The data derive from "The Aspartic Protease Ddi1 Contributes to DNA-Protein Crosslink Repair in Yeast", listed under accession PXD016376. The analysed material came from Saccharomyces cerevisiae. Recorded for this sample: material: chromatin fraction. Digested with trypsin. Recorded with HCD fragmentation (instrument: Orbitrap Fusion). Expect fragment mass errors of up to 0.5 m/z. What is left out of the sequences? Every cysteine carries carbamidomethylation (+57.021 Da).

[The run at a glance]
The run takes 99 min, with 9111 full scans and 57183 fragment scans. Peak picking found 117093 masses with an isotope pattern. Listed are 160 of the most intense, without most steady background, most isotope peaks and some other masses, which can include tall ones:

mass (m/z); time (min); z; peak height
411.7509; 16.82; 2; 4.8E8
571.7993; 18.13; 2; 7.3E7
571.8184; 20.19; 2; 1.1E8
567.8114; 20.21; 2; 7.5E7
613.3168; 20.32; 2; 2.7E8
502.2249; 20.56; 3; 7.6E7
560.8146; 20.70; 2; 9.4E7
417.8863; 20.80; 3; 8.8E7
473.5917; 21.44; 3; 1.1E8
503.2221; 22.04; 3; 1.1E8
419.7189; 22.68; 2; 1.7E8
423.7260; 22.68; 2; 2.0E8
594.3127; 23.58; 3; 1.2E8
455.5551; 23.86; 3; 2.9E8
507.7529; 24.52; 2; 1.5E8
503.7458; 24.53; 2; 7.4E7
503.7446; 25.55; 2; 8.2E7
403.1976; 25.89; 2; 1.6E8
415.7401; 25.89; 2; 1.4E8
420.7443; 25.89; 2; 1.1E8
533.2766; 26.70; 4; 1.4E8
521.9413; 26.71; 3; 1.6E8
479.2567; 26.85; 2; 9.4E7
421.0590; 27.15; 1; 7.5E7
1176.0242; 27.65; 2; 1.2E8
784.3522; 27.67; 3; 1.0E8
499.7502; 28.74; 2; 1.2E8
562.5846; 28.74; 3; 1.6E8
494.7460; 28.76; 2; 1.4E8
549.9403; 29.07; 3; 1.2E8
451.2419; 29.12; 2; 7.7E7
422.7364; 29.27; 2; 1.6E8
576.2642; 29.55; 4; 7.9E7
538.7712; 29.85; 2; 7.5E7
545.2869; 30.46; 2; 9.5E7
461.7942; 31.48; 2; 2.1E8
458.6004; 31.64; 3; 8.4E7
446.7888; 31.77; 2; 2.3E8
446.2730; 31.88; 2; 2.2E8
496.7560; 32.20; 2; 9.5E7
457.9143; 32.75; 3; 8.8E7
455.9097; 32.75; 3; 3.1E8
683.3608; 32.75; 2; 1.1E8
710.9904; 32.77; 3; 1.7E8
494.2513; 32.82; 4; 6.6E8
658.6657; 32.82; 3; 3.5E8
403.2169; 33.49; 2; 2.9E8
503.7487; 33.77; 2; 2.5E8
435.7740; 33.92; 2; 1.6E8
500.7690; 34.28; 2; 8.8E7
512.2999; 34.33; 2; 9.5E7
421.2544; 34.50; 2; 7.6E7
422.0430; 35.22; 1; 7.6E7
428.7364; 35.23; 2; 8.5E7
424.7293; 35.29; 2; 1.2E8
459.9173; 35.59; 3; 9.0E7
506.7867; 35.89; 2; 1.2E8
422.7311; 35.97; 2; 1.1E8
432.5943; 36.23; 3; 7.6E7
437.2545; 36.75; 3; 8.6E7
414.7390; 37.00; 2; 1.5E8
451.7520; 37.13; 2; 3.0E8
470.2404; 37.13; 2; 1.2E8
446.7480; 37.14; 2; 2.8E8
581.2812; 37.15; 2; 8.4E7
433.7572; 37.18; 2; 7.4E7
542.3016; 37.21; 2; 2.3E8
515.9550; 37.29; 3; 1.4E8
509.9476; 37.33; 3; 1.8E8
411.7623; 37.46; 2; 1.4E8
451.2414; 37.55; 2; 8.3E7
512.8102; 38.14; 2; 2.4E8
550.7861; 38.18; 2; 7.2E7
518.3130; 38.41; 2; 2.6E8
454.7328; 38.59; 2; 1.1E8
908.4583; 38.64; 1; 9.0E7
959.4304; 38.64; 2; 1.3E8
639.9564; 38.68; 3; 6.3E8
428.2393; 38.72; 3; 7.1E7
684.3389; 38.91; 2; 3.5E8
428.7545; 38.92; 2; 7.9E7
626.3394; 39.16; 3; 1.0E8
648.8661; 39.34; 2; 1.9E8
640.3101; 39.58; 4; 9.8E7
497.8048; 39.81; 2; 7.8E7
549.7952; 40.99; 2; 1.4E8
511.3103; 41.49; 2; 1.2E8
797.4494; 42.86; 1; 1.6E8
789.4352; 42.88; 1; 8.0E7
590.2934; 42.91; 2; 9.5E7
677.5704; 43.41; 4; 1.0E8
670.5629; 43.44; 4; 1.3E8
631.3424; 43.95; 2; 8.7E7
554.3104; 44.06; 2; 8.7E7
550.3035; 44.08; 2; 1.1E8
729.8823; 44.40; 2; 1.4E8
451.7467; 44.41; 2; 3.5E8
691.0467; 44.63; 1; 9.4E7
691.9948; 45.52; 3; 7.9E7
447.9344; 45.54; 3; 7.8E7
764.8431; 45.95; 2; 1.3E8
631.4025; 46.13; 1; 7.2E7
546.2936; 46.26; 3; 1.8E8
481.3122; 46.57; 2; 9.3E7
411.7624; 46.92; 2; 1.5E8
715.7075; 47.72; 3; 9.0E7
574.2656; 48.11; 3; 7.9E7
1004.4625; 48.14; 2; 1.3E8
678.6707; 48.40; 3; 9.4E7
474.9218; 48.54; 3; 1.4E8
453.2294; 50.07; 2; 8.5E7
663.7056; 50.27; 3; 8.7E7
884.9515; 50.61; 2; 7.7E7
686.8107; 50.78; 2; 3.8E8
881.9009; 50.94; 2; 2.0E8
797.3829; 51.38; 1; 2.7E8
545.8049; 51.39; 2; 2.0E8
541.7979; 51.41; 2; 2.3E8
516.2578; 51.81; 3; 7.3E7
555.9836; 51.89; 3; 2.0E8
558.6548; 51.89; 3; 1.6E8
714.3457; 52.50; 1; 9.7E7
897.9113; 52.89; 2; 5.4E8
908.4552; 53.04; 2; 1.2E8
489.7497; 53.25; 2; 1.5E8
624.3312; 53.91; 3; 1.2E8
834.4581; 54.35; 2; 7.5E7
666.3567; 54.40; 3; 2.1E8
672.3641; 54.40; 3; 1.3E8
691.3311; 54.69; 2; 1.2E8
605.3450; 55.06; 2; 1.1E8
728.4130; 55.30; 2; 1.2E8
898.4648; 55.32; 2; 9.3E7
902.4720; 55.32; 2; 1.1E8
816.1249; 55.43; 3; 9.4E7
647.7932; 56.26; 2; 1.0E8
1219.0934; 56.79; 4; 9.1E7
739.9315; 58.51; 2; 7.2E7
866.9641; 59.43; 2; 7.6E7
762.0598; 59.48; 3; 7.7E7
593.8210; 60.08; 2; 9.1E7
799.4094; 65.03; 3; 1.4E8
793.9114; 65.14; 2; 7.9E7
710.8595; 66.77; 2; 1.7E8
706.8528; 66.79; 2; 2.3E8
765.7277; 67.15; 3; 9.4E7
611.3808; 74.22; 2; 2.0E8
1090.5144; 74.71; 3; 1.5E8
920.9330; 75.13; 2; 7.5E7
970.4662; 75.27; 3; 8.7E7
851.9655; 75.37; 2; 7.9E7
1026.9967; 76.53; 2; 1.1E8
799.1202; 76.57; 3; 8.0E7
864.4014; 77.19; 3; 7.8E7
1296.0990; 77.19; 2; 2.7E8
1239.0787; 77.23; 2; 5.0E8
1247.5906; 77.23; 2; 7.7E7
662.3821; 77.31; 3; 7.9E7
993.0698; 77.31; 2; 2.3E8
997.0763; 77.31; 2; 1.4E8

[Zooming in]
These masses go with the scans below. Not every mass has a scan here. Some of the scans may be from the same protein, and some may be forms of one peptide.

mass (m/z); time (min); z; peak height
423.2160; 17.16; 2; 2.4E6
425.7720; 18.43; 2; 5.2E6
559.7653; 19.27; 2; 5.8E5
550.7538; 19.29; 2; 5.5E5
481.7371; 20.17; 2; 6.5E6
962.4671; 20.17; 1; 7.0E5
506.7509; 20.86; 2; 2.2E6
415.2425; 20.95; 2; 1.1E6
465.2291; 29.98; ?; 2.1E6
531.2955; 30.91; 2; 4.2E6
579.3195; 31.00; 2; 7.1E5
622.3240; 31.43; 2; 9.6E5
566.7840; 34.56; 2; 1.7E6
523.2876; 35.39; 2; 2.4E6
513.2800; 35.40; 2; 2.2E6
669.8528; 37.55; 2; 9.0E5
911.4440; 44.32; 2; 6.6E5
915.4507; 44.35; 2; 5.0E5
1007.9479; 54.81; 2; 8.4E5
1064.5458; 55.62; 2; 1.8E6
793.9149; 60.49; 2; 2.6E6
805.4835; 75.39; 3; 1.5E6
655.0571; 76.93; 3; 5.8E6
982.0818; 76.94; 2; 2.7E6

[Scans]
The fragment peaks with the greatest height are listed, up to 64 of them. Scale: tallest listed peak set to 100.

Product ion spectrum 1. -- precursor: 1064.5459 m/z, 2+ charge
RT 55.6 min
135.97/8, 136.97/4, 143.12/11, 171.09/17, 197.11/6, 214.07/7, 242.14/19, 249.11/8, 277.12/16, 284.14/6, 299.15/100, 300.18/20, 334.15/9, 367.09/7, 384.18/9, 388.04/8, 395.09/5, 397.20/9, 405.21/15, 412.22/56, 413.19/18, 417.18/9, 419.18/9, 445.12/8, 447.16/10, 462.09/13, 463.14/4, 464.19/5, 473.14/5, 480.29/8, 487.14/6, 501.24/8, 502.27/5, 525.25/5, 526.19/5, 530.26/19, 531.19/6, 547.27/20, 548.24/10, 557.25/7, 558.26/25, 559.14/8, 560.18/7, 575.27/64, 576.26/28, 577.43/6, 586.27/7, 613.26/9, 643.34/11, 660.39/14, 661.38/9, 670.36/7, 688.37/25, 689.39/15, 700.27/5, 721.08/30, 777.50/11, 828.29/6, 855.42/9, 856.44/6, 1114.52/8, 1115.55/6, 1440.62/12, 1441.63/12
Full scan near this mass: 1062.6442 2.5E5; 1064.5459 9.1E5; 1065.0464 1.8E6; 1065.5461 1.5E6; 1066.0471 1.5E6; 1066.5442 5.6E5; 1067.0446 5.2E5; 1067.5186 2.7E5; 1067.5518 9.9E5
ID: GIQIYIPTQCVNQSELEK(+8)
Estimated confidence: 99%
Protein: Hydroxymethylglutaryl-CoA synthase (ERG13, P54839)
Fragment ions: b3 299.15; b5 575.27; b4 412.22; y12++ 721.08; b5 iso1 576.26; b5-NH3 558.26; b6 688.37; a5 547.27; b4 iso1 413.19; b2 171.09; a6 660.39; y12 1440.62; y12 iso1 1441.63; a2 143.12; y13++ 777.50; y7 855.42; a4 384.18; y5 613.26; y3 397.20; b5-NH3 iso1 559.14; y9 1114.52; imm. Y 135.97; b5-H2O 557.25; b6-H2O 670.36; y7 iso1 856.44; y2 284.14; y9 iso1 1115.55; b4-NH3 395.09

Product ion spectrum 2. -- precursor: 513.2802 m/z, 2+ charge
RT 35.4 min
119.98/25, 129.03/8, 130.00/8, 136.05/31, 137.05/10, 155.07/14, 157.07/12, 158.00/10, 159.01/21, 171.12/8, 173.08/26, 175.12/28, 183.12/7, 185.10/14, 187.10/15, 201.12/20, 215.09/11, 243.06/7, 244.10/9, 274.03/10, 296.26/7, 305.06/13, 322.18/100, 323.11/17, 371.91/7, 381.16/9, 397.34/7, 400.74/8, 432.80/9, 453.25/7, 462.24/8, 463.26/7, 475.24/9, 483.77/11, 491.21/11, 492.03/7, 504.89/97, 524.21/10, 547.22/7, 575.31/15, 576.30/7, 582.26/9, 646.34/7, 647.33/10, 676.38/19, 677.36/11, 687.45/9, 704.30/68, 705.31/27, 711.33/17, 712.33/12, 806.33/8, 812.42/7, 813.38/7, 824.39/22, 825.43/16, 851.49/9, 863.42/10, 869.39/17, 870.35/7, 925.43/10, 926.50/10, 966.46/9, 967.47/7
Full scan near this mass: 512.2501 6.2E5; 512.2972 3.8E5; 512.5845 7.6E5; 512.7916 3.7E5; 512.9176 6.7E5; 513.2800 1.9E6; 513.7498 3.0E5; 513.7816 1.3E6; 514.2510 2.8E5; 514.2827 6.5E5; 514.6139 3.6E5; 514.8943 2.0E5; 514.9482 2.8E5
ID: RGTFLEFR
Estimated confidence: 99%
Protein: Phosphomannomutase (SEC53, P07283)
Fragment ions: y2 322.18; b6 704.30; y1 175.12; b6 iso1 705.31; imm. F 119.98; a6 676.38; y7 869.39; y5 711.33; b5 575.31; y1-H2O 157.07; b7 851.49; b4 462.24; a1 129.03; y7 iso1 870.35; b5 iso1 576.30; y6 812.42

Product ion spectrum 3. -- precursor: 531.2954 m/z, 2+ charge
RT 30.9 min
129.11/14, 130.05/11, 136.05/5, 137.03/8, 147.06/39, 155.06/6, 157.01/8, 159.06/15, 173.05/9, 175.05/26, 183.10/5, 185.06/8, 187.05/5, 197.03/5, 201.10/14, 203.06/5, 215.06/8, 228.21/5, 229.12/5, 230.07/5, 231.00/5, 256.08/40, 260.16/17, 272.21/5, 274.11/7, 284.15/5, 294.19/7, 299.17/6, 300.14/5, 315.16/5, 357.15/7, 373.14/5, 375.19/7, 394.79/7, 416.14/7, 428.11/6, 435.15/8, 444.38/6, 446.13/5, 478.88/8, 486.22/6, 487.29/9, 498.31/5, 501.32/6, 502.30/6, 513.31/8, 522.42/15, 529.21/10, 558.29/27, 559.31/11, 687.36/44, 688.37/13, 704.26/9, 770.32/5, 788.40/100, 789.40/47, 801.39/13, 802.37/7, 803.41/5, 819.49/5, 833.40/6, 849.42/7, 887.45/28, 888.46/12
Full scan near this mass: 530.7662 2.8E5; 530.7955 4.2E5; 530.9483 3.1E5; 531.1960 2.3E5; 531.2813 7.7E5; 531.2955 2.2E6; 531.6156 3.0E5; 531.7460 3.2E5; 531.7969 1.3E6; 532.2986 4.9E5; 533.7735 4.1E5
ID: SSVTEANIIK
Estimated confidence: 99%
Protein: Small ribosomal subunit protein eS12 (RPS12, P48589)
Fragment ions: y7 788.40; y7 iso1 789.40; y6 687.36; b3-H2O 256.08; y1 or a2 147.06; y8 887.45; y5 558.29; b2 175.05; y2 260.16; prec-H2O++ 522.42; y1-H2O 129.11; y6 iso1 688.37; y8 iso1 888.46; y5 iso1 559.31; y4 487.29; b2-H2O 157.01; b8 802.37; b4-H2O 357.15; b4 375.19; b3 274.11; b5-H2O 486.22; y3 373.14; y7-H2O 770.32

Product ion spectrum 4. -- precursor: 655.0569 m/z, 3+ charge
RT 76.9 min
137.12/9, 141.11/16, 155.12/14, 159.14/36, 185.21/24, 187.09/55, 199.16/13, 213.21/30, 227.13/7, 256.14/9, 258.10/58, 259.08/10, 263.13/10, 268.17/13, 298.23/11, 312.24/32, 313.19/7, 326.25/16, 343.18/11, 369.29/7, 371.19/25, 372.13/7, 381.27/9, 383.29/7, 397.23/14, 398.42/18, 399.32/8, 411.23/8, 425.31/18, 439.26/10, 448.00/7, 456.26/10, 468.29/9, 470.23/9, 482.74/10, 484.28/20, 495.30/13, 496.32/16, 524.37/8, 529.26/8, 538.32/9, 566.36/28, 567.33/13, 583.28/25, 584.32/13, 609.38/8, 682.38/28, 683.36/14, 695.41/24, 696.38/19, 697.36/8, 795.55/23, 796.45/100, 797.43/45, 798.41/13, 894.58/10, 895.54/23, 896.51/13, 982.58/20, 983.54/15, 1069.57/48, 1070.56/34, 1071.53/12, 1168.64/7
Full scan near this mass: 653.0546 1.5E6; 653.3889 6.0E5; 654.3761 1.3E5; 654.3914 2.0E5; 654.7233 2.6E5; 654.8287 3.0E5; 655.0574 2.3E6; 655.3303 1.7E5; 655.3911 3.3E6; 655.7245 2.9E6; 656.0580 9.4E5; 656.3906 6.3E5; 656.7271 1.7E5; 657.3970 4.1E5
ID: GEALLVVLVSSVTEANIIK(+8)
Estimated confidence: 99%
Protein: Small ribosomal subunit protein eS12 (RPS12, P48589)
Fragment ions: y7 796.45; b3 258.10; b2 187.09; y10 1069.57; y7 iso1 797.43; a2 159.14; y10 iso1 1070.56; y5 566.36; b7 682.38; b4 371.19; b6 583.28; y6 695.41; b8 795.55; y8 895.54; y9 982.58; b5 484.28; y9 iso1 983.54; b7 iso1 683.36; y1 155.12; y4 495.30; y2 268.17; y5 iso1 567.33; y8 iso1 896.51; a4 343.18; a5 456.26; b9 894.58; y3 381.27; y1-H2O 137.12; b4 iso1 372.13; y11 1168.64; b9++ 448.00

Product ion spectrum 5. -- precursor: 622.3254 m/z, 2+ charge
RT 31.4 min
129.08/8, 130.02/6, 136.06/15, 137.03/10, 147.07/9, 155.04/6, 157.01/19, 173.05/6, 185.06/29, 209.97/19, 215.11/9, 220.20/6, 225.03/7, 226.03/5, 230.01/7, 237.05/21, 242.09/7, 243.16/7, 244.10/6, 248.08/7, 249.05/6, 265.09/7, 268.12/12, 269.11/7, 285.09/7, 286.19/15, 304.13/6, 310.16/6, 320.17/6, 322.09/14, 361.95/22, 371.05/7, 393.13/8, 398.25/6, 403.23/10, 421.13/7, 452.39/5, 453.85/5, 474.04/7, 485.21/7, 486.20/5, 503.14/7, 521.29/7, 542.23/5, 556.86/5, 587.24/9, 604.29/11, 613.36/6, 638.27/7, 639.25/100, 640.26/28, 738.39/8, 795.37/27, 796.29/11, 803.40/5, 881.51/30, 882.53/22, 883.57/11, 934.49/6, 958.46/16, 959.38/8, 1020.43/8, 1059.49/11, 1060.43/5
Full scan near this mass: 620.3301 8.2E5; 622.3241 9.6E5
ID: LATYGVPGSENK(+8)
Estimated confidence: 99%
Protein: Mediator of RNA polymerase II transcription subunit 5 (NUT1, P53114)
Fragment ions: y6 639.25; b2 185.06; y6 iso1 640.26; y8 795.37; a2 157.01; y9 958.46; imm. Y 136.06; b3 286.19; b3-H2O 268.12; y8 iso1 796.29; y10 1059.49; b6-H2O 587.24; y7 738.39; y9 iso1 959.38; y4 485.21; a4 421.13; prec-H2O++ 613.36; y1 155.04; y6++ 320.17; y10 iso1 1060.43; y5 542.23

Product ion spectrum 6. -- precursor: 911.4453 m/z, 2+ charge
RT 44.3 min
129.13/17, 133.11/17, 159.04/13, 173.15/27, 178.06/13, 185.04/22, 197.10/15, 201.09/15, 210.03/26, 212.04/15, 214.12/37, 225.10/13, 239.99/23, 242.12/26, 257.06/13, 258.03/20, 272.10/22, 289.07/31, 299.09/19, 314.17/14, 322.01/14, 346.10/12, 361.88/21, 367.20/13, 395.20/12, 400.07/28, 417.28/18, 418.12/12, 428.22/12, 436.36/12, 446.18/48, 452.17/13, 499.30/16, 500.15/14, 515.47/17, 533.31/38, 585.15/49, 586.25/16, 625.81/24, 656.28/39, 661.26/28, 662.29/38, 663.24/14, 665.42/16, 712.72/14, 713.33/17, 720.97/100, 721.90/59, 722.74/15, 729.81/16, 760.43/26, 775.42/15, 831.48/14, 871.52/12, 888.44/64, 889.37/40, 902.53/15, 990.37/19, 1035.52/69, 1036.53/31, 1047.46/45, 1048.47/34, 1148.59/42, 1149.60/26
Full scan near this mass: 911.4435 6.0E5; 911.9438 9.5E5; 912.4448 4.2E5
ID: EQCQGALFGAVQSPTTK
Estimated confidence: 99%
Protein: Homoisocitrate dehydrogenase, mitochondrial (LYS12, P40495)
Fragment ions: y10 1035.52; y9 888.44; b5-H2O 585.15; y4 446.18; y11 1148.59; y9 iso1 889.37; b6-H2O 656.28; y5 533.31; y10 iso1 1036.53; b3-H2O 400.07; y6 661.26; y7 760.43; y11 iso1 1149.60; b2-H2O 239.99; b2 258.03; y1-H2O 129.13; prec-H2O++ 902.53; y8 831.48; y4-H2O 428.22; b3 418.12

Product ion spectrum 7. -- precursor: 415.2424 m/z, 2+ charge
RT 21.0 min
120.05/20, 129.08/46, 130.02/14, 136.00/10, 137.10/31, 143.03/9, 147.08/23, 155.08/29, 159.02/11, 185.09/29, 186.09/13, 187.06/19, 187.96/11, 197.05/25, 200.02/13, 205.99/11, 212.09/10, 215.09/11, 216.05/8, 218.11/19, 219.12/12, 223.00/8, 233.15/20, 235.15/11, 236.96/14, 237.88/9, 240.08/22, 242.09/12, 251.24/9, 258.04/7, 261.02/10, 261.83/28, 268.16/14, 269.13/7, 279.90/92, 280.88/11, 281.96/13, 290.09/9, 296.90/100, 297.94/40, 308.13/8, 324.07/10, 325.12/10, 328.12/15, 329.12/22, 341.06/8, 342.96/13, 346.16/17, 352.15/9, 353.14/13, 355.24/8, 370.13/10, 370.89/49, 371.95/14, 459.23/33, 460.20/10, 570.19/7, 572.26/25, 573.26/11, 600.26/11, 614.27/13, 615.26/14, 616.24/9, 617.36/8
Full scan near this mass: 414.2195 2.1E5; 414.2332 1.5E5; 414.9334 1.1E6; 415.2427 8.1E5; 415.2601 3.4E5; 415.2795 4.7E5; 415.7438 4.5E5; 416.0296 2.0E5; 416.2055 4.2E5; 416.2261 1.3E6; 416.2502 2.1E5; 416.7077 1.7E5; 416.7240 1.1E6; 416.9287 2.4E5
ID: EQILQAK
Estimated confidence: 65%
Alternative assignments: EQLLQAK (confidence 35%)
Leucine and isoleucine cannot be told apart here.
Protein: DNA damage response protein kinase DUN1 (DUN1, P39009) (or a close relative)
Fragment ions for the leading candidate: y1-H2O 129.08; y4 459.23; y5 572.26; y1 147.08; y3-NH3 329.12; b2-H2O 240.08; y2 218.11; y3 346.16; y3-H2O 328.12; b3-H2O 353.14; y5 iso1 573.26; y4 iso1 460.20; b2 258.04

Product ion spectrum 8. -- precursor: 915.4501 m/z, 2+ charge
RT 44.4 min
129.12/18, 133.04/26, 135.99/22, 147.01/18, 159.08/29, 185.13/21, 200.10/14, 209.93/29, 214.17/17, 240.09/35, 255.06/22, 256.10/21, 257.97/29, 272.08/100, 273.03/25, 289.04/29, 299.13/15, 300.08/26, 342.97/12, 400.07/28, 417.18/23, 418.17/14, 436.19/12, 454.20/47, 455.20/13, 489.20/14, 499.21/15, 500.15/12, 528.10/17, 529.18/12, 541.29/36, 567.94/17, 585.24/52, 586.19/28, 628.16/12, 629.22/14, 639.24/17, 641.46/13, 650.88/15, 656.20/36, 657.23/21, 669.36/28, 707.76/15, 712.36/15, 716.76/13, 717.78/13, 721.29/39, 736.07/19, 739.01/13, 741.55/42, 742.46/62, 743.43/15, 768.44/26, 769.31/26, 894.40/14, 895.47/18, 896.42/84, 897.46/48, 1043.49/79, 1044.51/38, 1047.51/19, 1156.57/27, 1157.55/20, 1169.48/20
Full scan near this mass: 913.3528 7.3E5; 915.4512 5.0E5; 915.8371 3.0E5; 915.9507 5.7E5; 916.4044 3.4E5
Relative to scan 6, this peptide measures about 8.01 Da heavier. Shared peaks include scan 6's b2. Moved by the same mass: scan 6's y4 to 454.20, y5 to 541.29, y6 to 669.36, y7 to 768.44, y9 to 896.42.
ID: EQCQGALFGAVQSPTTK(+8)
Estimated confidence: 99%
Protein: Homoisocitrate dehydrogenase, mitochondrial (LYS12, P40495)
Fragment ions: y9 896.42; y10 1043.49; b5-H2O 585.24; y9 iso1 897.46; y4 454.20; y10 iso1 1044.51; b6-H2O 656.20; y5 541.29; b2-H2O 240.09; b2 257.97; b3-H2O 400.07; y6 669.36; y11 1156.57; y7 768.44; y2 256.10; y11 iso1 1157.55; b4-H2O 528.10; y4 iso1 455.20; y4-H2O 436.19

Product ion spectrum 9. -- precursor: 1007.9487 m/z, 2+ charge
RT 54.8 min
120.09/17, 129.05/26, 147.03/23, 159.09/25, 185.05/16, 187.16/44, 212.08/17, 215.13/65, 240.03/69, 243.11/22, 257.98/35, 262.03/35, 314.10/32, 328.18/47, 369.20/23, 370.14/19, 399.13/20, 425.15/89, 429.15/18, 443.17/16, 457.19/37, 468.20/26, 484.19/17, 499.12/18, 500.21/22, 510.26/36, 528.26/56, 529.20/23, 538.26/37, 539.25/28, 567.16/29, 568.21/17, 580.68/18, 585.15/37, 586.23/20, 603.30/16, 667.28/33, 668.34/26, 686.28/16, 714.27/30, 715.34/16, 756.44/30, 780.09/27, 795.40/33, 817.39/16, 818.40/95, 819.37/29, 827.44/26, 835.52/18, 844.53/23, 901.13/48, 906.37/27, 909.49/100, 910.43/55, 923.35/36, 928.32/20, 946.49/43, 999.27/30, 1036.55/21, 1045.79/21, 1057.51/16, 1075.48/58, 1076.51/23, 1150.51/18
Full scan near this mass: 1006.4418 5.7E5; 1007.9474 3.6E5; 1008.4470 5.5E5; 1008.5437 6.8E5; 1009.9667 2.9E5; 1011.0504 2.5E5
ID: EQEDTFDNLQQEIYDK
Estimated confidence: 99%
Protein: Chromatin modification-related protein EAF6 (EAF6, P47128)
Fragment ions: y3 425.15; b2-H2O 240.03; y4 538.26; b5-H2O 585.15; y7 923.35; b2 257.98; y2 262.03; y6 795.40; y5 667.28; y7-NH3 906.37; y1-H2O 129.05; y1 147.03; y8 1036.55; y9 1150.51; imm. F 120.09; b4-H2O 484.19; b5 603.30

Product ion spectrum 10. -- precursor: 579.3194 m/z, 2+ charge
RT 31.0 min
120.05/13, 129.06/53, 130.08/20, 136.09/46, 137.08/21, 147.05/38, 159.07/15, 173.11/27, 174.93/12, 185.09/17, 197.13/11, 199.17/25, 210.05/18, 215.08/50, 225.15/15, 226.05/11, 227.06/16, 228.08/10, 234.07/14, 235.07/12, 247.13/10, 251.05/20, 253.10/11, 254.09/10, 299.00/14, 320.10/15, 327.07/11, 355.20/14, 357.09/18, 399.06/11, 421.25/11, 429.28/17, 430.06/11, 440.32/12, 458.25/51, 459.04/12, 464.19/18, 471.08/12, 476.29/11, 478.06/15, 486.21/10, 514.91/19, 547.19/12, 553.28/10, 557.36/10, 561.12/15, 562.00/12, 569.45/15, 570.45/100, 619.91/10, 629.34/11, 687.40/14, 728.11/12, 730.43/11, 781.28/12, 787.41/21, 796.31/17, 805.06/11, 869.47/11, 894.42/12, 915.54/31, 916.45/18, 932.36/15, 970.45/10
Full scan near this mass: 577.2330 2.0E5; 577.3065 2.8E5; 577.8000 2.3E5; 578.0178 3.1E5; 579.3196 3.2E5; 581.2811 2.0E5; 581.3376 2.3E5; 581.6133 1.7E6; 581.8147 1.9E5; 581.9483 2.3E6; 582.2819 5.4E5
ID: ELGAGHYALVK
Estimated confidence: 99%
Protein: DNA damage response protein kinase DUN1 (DUN1, P39009)
Fragment ions: prec-H2O++ 570.45; y1-H2O 129.06; y9++ 458.25; a2 215.08; imm. Y 136.09; y1 147.05; y9 915.54; y7 787.41; y10++ 514.91; y9 iso1 916.45; b2-H2O 225.15; b9-H2O 894.42; b8-H2O 781.28; b7 728.11; b6-H2O 547.19; y6 730.43

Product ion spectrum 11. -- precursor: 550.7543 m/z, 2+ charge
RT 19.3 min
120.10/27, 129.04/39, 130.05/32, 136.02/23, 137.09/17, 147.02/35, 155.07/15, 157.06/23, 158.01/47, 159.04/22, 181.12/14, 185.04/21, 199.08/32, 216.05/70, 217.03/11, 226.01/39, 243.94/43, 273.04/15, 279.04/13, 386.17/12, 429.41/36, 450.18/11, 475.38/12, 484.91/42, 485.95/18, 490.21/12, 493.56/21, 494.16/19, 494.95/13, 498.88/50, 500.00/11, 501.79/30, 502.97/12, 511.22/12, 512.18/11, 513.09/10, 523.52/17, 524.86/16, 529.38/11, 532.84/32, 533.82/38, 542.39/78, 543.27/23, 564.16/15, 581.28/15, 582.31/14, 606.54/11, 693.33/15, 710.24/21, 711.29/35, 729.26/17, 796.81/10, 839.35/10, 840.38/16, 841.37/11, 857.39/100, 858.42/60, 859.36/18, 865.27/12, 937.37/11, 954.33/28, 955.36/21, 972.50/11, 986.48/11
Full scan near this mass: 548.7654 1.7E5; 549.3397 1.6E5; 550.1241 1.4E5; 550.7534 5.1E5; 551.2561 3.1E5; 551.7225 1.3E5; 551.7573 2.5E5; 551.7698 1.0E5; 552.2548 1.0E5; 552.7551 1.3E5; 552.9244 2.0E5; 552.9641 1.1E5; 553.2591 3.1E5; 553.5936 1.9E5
ID: NEFERYDK
Estimated confidence: 99%
Protein: Phosphomannomutase (SEC53, P07283)
Fragment ions: y6 857.39; a2 216.05; y6 iso1 858.42; b2 243.94; y1-H2O 129.04; b2-H2O 226.01; y6++ 429.41; y1 147.02; b7 954.33; imm. F 120.10; imm. Y 136.02; y5 710.24; b7 iso1 955.36; y4 581.28; b7-NH3 937.37; y7 986.48; b6 839.35

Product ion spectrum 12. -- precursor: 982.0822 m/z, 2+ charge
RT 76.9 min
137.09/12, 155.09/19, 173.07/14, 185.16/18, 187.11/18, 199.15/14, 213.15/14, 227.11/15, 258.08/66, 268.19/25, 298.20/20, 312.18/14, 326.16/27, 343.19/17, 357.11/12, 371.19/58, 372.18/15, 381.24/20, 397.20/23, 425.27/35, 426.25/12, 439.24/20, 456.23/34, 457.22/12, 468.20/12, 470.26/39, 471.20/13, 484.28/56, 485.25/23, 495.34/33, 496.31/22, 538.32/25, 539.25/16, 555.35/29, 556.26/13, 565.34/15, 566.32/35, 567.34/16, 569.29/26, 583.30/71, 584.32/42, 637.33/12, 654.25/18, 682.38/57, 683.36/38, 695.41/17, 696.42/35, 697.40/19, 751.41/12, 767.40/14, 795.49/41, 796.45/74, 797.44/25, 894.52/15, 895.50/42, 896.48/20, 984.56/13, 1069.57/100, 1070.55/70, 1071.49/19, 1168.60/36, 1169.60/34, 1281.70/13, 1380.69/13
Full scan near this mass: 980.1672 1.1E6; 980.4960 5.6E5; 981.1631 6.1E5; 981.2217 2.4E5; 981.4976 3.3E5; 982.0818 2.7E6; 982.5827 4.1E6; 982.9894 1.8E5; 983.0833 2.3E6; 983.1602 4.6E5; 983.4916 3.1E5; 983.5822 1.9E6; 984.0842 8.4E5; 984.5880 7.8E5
The same neutral mass as scan 4, at another charge and at about the same time. Recurring here: scan 4's y3, y4, y5, y6, y7, y8, y10 and y11.
ID: GEALLVVLVSSVTEANIIK(+8)
Estimated confidence: 99%
Protein: Small ribosomal subunit protein eS12 (RPS12, P48589)
Fragment ions: y10 1069.57; y7 796.45; b6 583.30; y10 iso1 1070.55; b3 258.08; b4 371.19; b7 682.38; b5 484.28; y8 895.50; b8 795.49; y11 1168.60; y5 566.32; a5 456.23; y4 495.34; a6 555.35; y2 268.19; y7 iso1 797.44; b5 iso1 485.25; y8 iso1 896.48; y3 381.24; y1 155.09; b2 187.11; y6 695.41; a4 343.19; y5 iso1 567.34; b4 iso1 372.18; b9 894.52; b6-H2O 565.34; a8 767.40; y12 1281.70; y13 or b14-NH3 1380.69; y1-H2O 137.09

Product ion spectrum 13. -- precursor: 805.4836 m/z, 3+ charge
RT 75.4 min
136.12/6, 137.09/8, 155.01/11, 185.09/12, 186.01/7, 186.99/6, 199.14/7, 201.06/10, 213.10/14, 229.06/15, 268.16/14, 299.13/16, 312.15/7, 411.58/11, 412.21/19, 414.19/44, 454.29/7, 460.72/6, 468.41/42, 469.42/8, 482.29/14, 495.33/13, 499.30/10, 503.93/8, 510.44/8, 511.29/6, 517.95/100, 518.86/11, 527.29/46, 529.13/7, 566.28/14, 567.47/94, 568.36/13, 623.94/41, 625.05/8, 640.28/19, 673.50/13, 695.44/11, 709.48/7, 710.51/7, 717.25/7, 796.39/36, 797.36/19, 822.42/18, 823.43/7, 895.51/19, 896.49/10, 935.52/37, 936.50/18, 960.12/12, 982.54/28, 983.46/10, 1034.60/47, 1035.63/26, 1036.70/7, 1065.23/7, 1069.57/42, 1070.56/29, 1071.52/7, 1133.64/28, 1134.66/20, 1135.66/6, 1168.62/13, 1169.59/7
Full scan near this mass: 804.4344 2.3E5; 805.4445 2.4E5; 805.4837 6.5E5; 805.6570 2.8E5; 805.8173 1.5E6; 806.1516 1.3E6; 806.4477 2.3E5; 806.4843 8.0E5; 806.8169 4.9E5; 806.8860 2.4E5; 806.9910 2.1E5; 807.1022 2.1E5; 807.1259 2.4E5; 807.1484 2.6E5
Compared with scan 12, the neutral mass is about 451.28 Da heavier. Recurring here: that scan's y2, y4, y5, y6, y7, y8, y10 and y11. Shifted by that mass: that scan's b3 to 709.48 (b7 here), b4 to 822.42 (b8 here), b5 to 935.52 (b9 here), b6 to 1034.60 (b10 here), b7 to 1133.64 (b11 here).
ID: ALTR(+10)GEALLVVLVSSVTEANIIK(+8)
Estimated confidence: 99%
Protein: Small ribosomal subunit protein eS12 (RPS12, P48589)
Fragment ions: b10++ 517.95; b11++ 567.47; b10 1034.60; y10 1069.57; b9++ 468.41; b12++ 623.94; b9 935.52; y7 796.39; y10 iso1 1070.56; b11 1133.64; y9 982.54; b10 iso1 1035.63; b11 iso1 1134.66; y7 iso1 797.36; y8 895.51; b8++ 412.21; b9 iso1 936.50; b8 822.42; y5 566.28; y2 268.16; y4 495.33; b13++ 673.50; y11 1168.62; b2 185.09; y6 695.44; y1 155.01; y9 iso1 983.46; y8 iso1 896.49; y1-H2O 137.09; y11 iso1 1169.59; y20+++ 710.51; b8 iso1 823.43; b7 709.48

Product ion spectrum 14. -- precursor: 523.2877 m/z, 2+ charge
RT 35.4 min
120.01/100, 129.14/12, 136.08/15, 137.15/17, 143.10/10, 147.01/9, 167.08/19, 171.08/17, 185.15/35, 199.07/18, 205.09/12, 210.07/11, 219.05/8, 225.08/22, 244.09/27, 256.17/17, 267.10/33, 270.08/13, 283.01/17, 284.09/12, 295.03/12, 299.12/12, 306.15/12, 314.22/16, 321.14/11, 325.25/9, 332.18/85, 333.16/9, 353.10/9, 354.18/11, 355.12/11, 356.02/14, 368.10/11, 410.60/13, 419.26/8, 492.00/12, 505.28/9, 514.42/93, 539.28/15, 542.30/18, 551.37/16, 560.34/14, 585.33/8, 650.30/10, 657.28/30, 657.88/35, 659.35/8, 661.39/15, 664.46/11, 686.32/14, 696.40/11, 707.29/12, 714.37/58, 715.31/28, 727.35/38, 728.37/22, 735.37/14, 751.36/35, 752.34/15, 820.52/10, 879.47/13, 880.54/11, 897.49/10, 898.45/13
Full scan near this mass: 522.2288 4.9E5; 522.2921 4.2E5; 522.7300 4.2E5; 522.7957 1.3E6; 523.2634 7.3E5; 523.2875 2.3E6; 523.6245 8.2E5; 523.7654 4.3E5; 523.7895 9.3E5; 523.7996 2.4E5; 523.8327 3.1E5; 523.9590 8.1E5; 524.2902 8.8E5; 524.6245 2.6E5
ID: R(+10)GTFLEFR(+10)
Estimated confidence: 99%
Protein: Phosphomannomutase (SEC53, P07283)
Fragment ions: imm. F 120.01; prec-H2O++ 514.42; y2 332.18; b6 714.37; y1 185.15; b6 iso1 715.31; y1-H2O 167.08; y2-H2O 314.22; y7 879.47; b6-H2O 696.40; b3 325.25; b5 585.33

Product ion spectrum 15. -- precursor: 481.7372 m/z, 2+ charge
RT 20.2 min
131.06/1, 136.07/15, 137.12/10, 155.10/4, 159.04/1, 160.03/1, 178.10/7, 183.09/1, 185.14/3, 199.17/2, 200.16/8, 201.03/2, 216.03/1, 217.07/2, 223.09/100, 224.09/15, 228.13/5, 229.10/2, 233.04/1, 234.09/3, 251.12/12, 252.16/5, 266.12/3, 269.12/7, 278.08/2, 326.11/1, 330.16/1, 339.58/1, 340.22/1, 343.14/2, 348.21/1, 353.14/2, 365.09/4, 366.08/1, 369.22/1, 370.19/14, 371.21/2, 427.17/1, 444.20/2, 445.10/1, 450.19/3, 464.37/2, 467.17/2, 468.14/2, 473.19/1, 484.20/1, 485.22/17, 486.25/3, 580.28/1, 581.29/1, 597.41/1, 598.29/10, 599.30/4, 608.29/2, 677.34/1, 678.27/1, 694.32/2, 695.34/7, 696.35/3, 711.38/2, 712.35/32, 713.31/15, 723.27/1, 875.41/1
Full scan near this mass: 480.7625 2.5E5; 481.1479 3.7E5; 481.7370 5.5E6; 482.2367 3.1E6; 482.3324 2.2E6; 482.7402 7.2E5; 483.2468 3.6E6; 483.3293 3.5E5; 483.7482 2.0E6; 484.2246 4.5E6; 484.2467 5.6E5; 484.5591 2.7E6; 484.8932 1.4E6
ID: SYNIDTNK(+8)
Estimated confidence: 99%
Protein: Hydroxymethylglutaryl-CoA synthase (ERG13, P54839)
Fragment ions: a2 223.09; y6 712.35; y4 485.22; y6 iso1 713.31; imm. Y 136.07; y3 370.19; b2 251.12; y5 598.29; y6-NH3 695.34; y2 269.12; b3 365.09; y5 iso1 599.30; y1 155.10; y4 iso1 486.25; y6-NH3 iso1 696.35; a4 450.19; y4-H2O 467.17; y3 iso1 371.21; b3 iso1 366.08

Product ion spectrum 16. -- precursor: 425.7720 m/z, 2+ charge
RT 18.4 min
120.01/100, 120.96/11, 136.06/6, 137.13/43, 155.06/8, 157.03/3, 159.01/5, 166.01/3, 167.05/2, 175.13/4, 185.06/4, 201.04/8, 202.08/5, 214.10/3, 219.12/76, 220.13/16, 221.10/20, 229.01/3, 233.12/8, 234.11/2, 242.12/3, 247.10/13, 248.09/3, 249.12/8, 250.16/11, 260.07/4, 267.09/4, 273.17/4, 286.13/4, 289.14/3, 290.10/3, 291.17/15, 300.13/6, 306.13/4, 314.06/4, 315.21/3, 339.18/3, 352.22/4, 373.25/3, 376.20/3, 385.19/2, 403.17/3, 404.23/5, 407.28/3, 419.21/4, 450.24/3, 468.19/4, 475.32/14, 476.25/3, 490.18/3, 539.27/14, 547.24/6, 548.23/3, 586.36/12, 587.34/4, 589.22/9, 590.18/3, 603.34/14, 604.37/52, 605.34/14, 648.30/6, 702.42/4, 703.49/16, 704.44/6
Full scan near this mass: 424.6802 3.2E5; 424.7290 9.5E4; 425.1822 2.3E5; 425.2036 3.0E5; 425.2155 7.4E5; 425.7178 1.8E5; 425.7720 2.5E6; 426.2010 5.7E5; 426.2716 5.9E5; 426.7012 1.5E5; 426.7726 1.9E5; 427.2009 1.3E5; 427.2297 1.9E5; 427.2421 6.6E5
ID: FVEALK(+8)K(+8)
Estimated confidence: 99%
Protein: Phosphomannomutase (SEC53, P07283)
Fragment ions: a2 219.12; y5 604.37; y1-H2O 137.13; y6 703.49; y2 291.17; y5 iso1 605.34; y4 475.32; b2 247.10; y5-H2O 586.36; y1 155.06; y6 iso1 704.44; y3 404.23; a4 419.21; y2-H2O 273.17; y4 iso1 476.25; b3 376.20; b2-H2O 229.01

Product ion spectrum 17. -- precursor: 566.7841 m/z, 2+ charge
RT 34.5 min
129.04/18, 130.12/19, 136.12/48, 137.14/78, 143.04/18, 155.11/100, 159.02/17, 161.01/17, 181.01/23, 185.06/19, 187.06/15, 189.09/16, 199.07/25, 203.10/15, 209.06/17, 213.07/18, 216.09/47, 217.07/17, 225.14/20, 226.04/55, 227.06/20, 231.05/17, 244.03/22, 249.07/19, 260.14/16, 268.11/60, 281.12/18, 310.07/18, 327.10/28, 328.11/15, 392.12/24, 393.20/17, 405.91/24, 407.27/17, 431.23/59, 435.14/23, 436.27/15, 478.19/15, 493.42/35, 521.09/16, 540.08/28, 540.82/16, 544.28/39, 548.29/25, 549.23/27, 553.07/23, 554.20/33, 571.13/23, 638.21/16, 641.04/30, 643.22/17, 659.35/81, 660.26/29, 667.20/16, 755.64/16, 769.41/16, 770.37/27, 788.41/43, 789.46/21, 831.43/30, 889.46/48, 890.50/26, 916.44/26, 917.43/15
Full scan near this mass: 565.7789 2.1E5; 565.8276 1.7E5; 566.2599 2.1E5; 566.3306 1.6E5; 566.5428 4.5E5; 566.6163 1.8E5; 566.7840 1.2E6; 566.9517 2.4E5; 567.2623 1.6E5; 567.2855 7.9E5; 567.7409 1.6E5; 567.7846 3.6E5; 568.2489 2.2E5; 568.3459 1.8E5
ID: ENTEDLYIK(+8)
Estimated confidence: 99%
Protein: Homoisocitrate dehydrogenase, mitochondrial (LYS12, P40495)
Fragment ions: y1 155.11; y5 659.35; y1-H2O 137.14; y2 268.11; y3 431.23; b2-H2O 226.04; y7 889.46; imm. Y 136.12; a2 216.09; y6 788.41; y4 544.28; y5 iso1 660.26; b3-H2O 327.10; y6-H2O 770.37; y7 iso1 890.50; b5-H2O 571.13; b2 244.03; y6 iso1 789.46

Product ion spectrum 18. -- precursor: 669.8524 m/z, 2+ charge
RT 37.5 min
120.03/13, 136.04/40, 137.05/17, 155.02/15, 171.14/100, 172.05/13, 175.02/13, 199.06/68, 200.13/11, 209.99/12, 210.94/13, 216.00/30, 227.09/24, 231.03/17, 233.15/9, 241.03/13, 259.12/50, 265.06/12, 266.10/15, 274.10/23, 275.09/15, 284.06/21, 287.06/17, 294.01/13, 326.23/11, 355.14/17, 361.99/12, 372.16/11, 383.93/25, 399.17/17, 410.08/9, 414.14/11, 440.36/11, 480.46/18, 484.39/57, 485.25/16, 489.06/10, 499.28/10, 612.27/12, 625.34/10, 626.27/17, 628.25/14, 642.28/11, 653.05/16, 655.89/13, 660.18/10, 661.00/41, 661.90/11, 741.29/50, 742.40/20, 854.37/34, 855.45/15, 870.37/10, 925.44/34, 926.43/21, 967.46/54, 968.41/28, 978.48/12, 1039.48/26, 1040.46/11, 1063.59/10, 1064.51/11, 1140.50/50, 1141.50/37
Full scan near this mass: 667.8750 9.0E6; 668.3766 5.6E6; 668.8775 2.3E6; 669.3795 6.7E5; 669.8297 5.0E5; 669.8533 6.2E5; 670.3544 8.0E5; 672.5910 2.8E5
ID: VVTNALDNIDEK(+8)
Estimated confidence: 99%
Protein: Mediator of RNA polymerase II transcription subunit 5 (NUT1, P53114)
Fragment ions: a2 171.14; b2 199.06; y6 741.29; y10 1140.50; prec-H2O++ 661.00; y10 iso1 1141.50; y7 854.37; y8 925.44; y9 1039.48; y8 iso1 926.43; y2 284.06; y6 iso1 742.40; y3 399.17; y5 626.27; b5 485.25; y1 155.02; y7 iso1 855.45; y2-H2O 266.10; y9 iso1 1040.46; b4 414.14

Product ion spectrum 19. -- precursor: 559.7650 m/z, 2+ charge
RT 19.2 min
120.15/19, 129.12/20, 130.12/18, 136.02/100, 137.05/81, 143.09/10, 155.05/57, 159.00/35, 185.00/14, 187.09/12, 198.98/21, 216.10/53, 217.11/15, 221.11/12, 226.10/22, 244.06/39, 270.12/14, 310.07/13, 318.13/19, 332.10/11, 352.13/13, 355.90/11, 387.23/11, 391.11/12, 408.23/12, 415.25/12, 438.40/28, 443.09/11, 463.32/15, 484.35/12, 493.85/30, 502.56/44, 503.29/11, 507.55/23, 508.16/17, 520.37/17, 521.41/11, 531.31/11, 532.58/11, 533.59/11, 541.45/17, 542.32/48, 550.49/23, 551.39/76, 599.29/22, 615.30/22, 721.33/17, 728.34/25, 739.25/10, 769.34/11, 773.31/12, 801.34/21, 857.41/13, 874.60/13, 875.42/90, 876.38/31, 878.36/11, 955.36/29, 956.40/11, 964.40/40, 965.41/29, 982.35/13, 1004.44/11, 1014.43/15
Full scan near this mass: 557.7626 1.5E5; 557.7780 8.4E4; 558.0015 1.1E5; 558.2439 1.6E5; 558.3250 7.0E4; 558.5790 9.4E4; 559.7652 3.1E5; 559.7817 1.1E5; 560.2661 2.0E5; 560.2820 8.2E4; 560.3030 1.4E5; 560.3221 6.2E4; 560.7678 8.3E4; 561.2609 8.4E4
Relative to scan 11, the neutral mass is about 18.02 Da heavier. Recurring here: scan 11's b2. Moved by the same mass, divided by the ion's charge: that scan's y4 to 599.29, y5 to 728.34, y6 to 875.42, y6++ to 438.40, y7 to 1004.44.
ID: NEFER(+10)YDK(+8)
Estimated confidence: 99%
Protein: Phosphomannomutase (SEC53, P07283)
Fragment ions: imm. Y 136.02; y6 875.42; y1 155.05; a2 216.10; y7++ 502.56; b7 964.40; b2 244.06; y6 iso1 876.38; b7 iso1 965.41; y6++ 438.40; y5 728.34; y4 599.29; b2-H2O 226.10; imm. F 120.15; y2 270.12; y6-H2O 857.41; b3 391.11; y7 1004.44

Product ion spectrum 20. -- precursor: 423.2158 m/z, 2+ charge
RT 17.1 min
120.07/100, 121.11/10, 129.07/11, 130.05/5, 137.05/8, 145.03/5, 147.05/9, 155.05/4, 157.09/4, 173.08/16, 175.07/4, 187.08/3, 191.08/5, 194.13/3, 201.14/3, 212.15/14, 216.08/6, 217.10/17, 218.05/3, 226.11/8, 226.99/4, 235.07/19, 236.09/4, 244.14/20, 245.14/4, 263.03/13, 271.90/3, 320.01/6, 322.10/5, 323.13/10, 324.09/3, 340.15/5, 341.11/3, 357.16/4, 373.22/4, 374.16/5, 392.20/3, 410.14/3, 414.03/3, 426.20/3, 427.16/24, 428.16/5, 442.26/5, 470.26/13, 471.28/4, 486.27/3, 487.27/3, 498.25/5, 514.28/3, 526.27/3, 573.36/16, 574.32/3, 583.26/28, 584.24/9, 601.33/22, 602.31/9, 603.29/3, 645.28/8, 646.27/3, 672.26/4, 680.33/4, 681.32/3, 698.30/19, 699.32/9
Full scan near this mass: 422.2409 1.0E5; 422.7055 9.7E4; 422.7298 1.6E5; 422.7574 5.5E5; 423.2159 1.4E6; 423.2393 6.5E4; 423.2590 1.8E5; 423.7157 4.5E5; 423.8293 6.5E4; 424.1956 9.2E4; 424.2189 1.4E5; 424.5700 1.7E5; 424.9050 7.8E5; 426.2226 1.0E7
ID: FDGVSQGK(+8)
Estimated confidence: 99%
Protein: Hydroxymethylglutaryl-CoA synthase (ERG13, P54839)
Fragment ions: y6 583.26; y4 427.16; a2 235.07; y7 698.30; y2 212.15; b2 263.03; y3-NH3 323.13; y6 iso1 584.24; y7 iso1 699.32; y1-H2O 137.05; b3 320.01; y4 iso1 428.16; y3 340.15; y3-H2O 322.10; y1 155.05; y7-H2O 680.33; y5 526.27; y4-NH3 410.14

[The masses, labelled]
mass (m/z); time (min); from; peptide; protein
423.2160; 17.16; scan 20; FDGVSQGK(+8); ERG13
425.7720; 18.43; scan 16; FVEALK(+8)K(+8); SEC53
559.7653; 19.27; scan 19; NEFER(+10)YDK(+8); SEC53
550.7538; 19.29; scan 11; NEFERYDK; SEC53
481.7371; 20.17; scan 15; SYNIDTNK(+8); ERG13
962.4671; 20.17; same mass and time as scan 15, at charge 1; SYNIDTNK(+8); ERG13
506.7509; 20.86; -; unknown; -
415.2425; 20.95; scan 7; EQILQAK (I or L uncertain); DUN1 (or a close relative)
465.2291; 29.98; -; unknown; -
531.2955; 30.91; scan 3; SSVTEANIIK; RPS12
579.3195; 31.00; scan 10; ELGAGHYALVK; DUN1
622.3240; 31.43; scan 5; LATYGVPGSENK(+8); NUT1
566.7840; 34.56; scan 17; ENTEDLYIK(+8); LYS12
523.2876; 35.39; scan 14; R(+10)GTFLEFR(+10); SEC53
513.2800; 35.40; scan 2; RGTFLEFR; SEC53
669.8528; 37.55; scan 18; VVTNALDNIDEK(+8); NUT1
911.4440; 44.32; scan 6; EQCQGALFGAVQSPTTK; LYS12
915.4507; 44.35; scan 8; EQCQGALFGAVQSPTTK(+8); LYS12
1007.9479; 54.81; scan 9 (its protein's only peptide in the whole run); EQEDTFDNLQQEIYDK; EAF6 (rests on one peptide)
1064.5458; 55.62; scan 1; GIQIYIPTQCVNQSELEK(+8); ERG13
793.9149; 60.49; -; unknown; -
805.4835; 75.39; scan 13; ALTR(+10)GEALLVVLVSSVTEANIIK(+8); RPS12
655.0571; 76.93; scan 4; GEALLVVLVSSVTEANIIK(+8); RPS12
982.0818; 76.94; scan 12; GEALLVVLVSSVTEANIIK(+8); RPS12

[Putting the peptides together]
- Scans 1, 15 and 20: 3 peptides of Hydroxymethylglutaryl-CoA synthase (ERG13, P54839). These scans cover residues 53-78 and 111-118 of its 491 residues.
- Scans 2, 11, 14, 16 and 19: 3 peptides of Phosphomannomutase (SEC53, P07283). These scans cover residues 123-130, 149-156 and 164-170 of its 254 residues.
- Scans 3, 4, 12 and 13: 3 peptides of Small ribosomal subunit protein eS12 (RPS12, P48589). These scans cover residues 51-73 of its 143 residues.
- Scans 5 and 18: 2 peptides of Mediator of RNA polymerase II transcription subunit 5 (NUT1, P53114). These scans cover residues 395-406 and 944-955 of its 1132 residues.
- Scans 6, 8 and 17: 2 peptides of Homoisocitrate dehydrogenase, mitochondrial (LYS12, P40495). These scans cover residues 86-102 and 144-152 of its 371 residues.
- Scans 7 and 10: 2 peptides of DNA damage response protein kinase DUN1 (DUN1, P39009). These scans cover residues 205-215 and 432-438 of its 513 residues. 1 of the peptides could also come from a close relative.